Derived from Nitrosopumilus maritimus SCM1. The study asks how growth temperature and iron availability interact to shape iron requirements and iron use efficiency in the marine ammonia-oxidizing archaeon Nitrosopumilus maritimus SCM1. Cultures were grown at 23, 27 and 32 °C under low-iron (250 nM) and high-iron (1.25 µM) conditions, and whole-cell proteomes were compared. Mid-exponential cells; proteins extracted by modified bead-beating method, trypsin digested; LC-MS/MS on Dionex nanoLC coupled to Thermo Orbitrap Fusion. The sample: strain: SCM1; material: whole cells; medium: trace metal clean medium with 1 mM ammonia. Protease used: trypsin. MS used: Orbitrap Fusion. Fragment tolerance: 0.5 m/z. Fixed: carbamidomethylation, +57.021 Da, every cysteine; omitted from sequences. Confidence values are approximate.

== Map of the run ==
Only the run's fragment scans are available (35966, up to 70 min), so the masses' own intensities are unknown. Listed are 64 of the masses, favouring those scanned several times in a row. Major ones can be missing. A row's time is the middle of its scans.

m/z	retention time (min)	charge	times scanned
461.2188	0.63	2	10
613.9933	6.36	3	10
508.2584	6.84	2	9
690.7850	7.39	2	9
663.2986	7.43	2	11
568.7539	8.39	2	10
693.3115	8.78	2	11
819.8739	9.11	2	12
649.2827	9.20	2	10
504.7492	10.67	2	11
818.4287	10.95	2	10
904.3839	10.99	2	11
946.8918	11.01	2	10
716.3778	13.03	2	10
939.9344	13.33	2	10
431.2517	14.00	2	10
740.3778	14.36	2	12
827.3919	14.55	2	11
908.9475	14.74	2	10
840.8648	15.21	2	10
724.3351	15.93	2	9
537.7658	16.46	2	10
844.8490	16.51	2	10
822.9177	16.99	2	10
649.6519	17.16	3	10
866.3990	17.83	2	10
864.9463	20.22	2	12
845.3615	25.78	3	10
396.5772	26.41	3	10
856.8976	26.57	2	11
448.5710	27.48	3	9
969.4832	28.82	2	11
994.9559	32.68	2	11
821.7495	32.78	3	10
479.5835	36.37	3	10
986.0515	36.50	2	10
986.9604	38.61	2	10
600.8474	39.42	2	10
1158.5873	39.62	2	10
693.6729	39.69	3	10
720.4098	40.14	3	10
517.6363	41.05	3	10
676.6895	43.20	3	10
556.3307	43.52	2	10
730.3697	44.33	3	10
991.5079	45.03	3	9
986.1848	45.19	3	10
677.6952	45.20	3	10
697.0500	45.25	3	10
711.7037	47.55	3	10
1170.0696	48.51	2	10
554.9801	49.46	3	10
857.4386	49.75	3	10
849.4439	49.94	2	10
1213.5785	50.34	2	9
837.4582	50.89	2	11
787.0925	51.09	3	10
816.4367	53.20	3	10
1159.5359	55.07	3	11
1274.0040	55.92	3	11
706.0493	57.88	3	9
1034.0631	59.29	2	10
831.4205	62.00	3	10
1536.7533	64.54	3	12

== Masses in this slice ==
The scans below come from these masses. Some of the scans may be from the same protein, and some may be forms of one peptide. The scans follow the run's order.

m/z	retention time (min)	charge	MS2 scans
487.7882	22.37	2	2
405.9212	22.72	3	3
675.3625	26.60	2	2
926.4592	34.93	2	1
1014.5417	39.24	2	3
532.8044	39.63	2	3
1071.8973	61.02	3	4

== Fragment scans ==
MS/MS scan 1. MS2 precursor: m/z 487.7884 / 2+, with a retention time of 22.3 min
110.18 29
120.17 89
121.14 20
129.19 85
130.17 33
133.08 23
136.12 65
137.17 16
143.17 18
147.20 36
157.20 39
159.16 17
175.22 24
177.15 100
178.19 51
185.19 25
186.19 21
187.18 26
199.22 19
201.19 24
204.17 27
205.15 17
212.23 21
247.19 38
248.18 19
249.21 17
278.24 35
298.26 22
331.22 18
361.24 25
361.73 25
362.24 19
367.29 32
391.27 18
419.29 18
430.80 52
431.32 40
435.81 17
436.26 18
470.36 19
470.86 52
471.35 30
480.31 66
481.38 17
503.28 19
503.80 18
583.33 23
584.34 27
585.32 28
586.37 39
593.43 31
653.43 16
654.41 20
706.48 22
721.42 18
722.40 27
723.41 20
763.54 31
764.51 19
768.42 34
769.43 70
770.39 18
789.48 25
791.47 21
Interpreted peaks: y1 (147.20), y2 (204.17), y3 (367.29), y4 (480.31), y5 (593.43), y6 (706.48), y7 (763.54), y8^2 (430.80), b2 (212.23), y1-H2O (129.19), y2-NH3 (187.18), imm(Y) (136.12), y4 M+1 (481.38), y7 M+1 (764.51)
Shortlist:
* NPGLILYGK: almost certain, 99%
From: Histidinol dehydrogenase (Nmar_1558, A9A5X6)

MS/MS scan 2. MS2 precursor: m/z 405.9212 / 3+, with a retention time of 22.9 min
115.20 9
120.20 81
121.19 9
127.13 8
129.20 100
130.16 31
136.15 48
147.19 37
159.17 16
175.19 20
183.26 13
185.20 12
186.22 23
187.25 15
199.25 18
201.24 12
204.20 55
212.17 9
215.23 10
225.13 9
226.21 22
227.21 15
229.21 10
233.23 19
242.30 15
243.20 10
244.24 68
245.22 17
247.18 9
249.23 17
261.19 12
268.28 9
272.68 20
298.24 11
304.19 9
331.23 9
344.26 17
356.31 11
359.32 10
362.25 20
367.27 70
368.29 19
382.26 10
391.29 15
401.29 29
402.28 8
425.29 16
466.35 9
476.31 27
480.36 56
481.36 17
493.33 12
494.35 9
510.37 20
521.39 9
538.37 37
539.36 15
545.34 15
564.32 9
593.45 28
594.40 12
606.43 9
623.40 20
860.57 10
Relative to scan 1, this peptide measures about 241.18 Da heavier. Recurring here: that scan's y1, y2, y3, y4 and y5.
Interpreted peaks: y1 (147.19), y2 (204.20), y3 (367.27), y4 (480.36), y5 (593.45), y7^2 (382.26), y8 (860.57), b2 (242.30), b3 (356.31), b5 (510.37), b6 (623.40), y1-H2O (129.20), y2-H2O (186.22), b8^2 or a4 (425.29), imm(Y) (136.15), y3 M+1 (368.29), y4 M+1 (481.36), y5 M+1 (594.40)
Shortlist:
* IKNPGLILYGK: almost certain, 99%
From: Histidinol dehydrogenase (Nmar_1558, A9A5X6)

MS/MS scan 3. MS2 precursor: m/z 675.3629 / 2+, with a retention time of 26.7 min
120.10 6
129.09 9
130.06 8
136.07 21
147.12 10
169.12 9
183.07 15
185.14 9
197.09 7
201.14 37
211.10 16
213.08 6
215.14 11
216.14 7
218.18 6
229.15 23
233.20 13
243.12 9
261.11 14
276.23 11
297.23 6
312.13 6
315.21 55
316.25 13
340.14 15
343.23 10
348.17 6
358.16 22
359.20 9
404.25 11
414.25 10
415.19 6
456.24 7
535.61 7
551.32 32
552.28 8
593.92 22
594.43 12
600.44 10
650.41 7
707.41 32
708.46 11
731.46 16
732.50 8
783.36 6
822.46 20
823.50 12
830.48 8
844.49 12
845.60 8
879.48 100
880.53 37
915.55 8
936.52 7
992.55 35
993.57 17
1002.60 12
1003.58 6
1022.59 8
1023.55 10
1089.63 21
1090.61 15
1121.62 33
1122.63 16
Interpreted peaks: y1 (147.12), y2 (218.18), y3 (315.21), y4 (414.25), y6 (600.44), y7 (731.46), y8 (844.49), y9 (915.55), y10 (1002.60), y11 (1089.63), y12^2 (593.92), b2 (261.11), b3 (348.17), b9 (936.52), y1-H2O (129.09), y2-NH3 (201.14), y3-H2O (297.23), b2-H2O (243.12), a2 (233.20), y8 M+1 (845.60), y10 M+1 (1003.58), y11 M+1 (1090.61)
Shortlist:
* YPSSAIMSVVPAK: almost certain, 99%
From: Histidinol dehydrogenase (Nmar_1558, A9A5X6)

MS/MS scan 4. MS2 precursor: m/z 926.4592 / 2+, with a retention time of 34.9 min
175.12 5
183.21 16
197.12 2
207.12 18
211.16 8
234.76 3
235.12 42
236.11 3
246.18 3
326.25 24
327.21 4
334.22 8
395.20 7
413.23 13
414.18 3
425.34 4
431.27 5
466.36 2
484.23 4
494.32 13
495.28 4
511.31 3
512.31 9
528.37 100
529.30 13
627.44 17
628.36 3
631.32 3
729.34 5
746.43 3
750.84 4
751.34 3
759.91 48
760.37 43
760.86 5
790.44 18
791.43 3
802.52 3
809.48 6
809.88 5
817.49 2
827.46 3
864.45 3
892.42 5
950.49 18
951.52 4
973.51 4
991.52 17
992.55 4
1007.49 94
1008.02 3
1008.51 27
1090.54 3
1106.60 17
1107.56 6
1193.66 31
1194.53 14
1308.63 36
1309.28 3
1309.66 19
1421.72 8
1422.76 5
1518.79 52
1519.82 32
Interpreted peaks: y1 (175.12), y2 (246.18), y6 (528.37), y7 (627.44), y8 (790.44), y9 (950.49), y10 (1007.49), y11 (1106.60), y12 (1193.66), y13 (1308.63), y15 (1518.79), y15^2 (759.91), y16^2 (809.48), b2 (235.12), b3 (334.22), b7 (746.43), y6-NH3 (511.31), b7-NH3 (729.34), b8-H2O (827.46), a2 (207.12), a6 (631.32), a8 (817.49), b4-H2O or y5-H2O (413.23), y6 M+1 (529.30), y7 M+1 (628.36), y8 M+1 (791.43), y9 M+1 (951.52), y11 M+1 (1107.56), y12 M+1 (1194.53), y15 M+1 (1519.82)
Shortlist:
* SFVPIDSVGCYVPGGAAR: almost certain, 99%
From: Histidinol dehydrogenase (Nmar_1558, A9A5X6)

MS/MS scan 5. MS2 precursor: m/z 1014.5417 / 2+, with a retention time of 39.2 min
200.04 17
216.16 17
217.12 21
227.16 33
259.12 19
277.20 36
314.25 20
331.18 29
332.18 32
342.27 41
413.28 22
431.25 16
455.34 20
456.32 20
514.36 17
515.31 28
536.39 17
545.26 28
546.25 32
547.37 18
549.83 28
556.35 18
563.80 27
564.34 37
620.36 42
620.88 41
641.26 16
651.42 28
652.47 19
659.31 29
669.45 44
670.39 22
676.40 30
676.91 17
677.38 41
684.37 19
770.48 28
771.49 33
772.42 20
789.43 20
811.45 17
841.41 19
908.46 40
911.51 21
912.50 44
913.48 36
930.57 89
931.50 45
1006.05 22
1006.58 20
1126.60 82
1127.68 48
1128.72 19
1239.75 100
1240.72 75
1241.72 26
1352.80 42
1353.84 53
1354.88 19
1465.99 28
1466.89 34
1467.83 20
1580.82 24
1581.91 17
Interpreted peaks: y6 (676.40), y7 (789.43), b4 (456.32), b6 (669.45), b7 (770.48), b8 (930.57), b9^2 (514.36), b10 (1126.60), b11 (1239.75), b11^2 (620.36), b12 (1352.80), b12^2 (676.91), b13 (1465.99), b14 (1580.82), y2-H2O (216.16), y2-NH3 (217.12), y3-H2O (331.18), y3-NH3 (332.18), y4-NH3 (431.25), y5-H2O (545.26), y5-NH3 (546.25), y6-NH3 (659.31), y7-H2O (771.49), b6-H2O (651.42), b8-H2O (912.50), b6 M+1 (670.39), b8 M+1 (931.50), b10 M+1 (1127.68), b11 M+1 (1240.72), b14 M+1 (1581.91)
Shortlist:
* KVVENVTCPVILLDVDNT: almost certain, 99%
From: UspA domain protein (Nmar_1012, A9A3H6)

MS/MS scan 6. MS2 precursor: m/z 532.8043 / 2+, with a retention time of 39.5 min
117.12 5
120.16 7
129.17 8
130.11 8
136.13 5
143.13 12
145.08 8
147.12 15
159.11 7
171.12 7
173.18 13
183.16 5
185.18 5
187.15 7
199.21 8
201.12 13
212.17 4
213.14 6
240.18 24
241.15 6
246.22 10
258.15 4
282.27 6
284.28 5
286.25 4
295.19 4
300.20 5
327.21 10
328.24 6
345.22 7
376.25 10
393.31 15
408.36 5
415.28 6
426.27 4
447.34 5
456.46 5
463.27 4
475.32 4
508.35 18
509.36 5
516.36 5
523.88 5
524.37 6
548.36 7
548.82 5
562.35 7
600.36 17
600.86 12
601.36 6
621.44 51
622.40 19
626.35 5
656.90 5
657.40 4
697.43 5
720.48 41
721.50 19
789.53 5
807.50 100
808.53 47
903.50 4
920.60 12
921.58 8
Interpreted peaks: y1 (147.12), y2 (246.22), y3 (393.31), y4 (508.35), y5 (621.44), y6 (720.48), y7 (807.50), y8 (920.60), b2 (145.08), b3 (258.15), b4 (345.22), y1-H2O (129.17), y3-NH3 (376.25), y7-H2O (789.53), y8-NH3 (903.50), b3-H2O (240.18), b4-H2O (327.21), b5-H2O (426.27), a2 (117.12), prec-H2O^2 (523.88), imm(F) (120.16), y4 M+1 (509.36), y5 M+1 (622.40), y6 M+1 (721.50), y7 M+1 (808.53), y8 M+1 (921.58)
Shortlist:
* GSLSVLDFVK: almost certain, 99%
From: Histidinol dehydrogenase (Nmar_1558, A9A5X6)

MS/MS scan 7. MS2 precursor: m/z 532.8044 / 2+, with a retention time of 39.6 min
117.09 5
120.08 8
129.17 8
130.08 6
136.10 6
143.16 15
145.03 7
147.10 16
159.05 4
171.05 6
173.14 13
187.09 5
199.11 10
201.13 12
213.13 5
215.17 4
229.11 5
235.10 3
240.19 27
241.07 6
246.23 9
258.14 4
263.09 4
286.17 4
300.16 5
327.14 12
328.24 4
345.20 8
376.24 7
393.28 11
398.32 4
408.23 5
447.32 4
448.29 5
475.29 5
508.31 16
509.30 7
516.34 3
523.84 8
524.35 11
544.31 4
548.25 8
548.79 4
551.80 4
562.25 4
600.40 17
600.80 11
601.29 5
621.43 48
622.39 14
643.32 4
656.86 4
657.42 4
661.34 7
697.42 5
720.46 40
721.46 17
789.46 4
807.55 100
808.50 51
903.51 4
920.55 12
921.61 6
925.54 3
Same precursor as scan 6 and at about the same time. The peaks in common include that scan's y1, y2, y3, y4, y5, y6, y7 and y8.
Interpreted peaks: y1 (147.10), y2 (246.23), y3 (393.28), y4 (508.31), y5 (621.43), y6 (720.46), y7 (807.55), y8 (920.55), b2 (145.03), b3 (258.14), b4 (345.20), y1-H2O (129.17), y2-NH3 (229.11), y3-NH3 (376.24), y7-H2O (789.46), y8-NH3 (903.51), b3-H2O (240.19), b4-H2O (327.14), a2 (117.09), prec-H2O^2 (523.84), imm(F) (120.08), y4 M+1 (509.30), y5 M+1 (622.39), y6 M+1 (721.46), y7 M+1 (808.50), y8 M+1 (921.61)
Shortlist:
* GSLSVLDFVK: almost certain, 99%
From: Histidinol dehydrogenase (Nmar_1558, A9A5X6)

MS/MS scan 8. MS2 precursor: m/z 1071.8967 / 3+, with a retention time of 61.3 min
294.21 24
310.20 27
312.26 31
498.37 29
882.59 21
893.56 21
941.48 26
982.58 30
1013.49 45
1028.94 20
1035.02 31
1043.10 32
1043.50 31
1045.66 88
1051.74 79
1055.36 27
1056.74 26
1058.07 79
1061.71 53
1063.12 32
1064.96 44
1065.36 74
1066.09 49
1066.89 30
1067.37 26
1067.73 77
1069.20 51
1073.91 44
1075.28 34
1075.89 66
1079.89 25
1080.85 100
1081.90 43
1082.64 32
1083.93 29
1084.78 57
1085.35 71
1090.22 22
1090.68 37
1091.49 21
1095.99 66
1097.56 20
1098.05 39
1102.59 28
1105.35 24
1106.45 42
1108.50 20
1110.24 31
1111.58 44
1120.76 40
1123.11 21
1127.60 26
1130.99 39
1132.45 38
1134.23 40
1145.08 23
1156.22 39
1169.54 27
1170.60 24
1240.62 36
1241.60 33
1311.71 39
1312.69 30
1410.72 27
Interpreted peaks: y2 (310.20), y8 (941.48), y10 (1169.54), y11 (1240.62), y12 (1311.71), y13 (1410.72), b3 (312.26), b5 (498.37), b9 (893.56), b22^2 (1080.85), b3-H2O (294.21), prec-H2O^3 (1066.09), y10 M+1 (1170.60), y11 M+1 (1241.60), y12 M+1 (1312.69)
Shortlist:
* IVVVSPPNSSGNIDPLTIVAADLCGATEIYK: highly likely, 90%
From: Histidinol dehydrogenase (Nmar_1558, A9A5X6)

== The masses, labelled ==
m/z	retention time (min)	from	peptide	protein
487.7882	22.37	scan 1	NPGLILYGK	Histidinol dehydrogenase (A9A5X6)
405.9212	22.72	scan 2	IKNPGLILYGK	Histidinol dehydrogenase (A9A5X6)
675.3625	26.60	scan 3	YPSSAIMSVVPAK	Histidinol dehydrogenase (A9A5X6)
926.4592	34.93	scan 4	SFVPIDSVGCYVPGGAAR	Histidinol dehydrogenase (A9A5X6)
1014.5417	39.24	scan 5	KVVENVTCPVILLDVDNT	UspA domain protein (A9A3H6)
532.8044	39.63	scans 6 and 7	GSLSVLDFVK	Histidinol dehydrogenase (A9A5X6)
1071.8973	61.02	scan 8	IVVVSPPNSSGNIDPLTIVAADLCGATEIYK	Histidinol dehydrogenase (A9A5X6)

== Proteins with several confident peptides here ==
- Scans 1, 2, 3, 4, 6, 7 and 8: 6 peptides of Histidinol dehydrogenase (Nmar_1558, A9A5X6). These scans cover residues 112-142, 149-179, 334-344 and 371-380 of its 420 residues.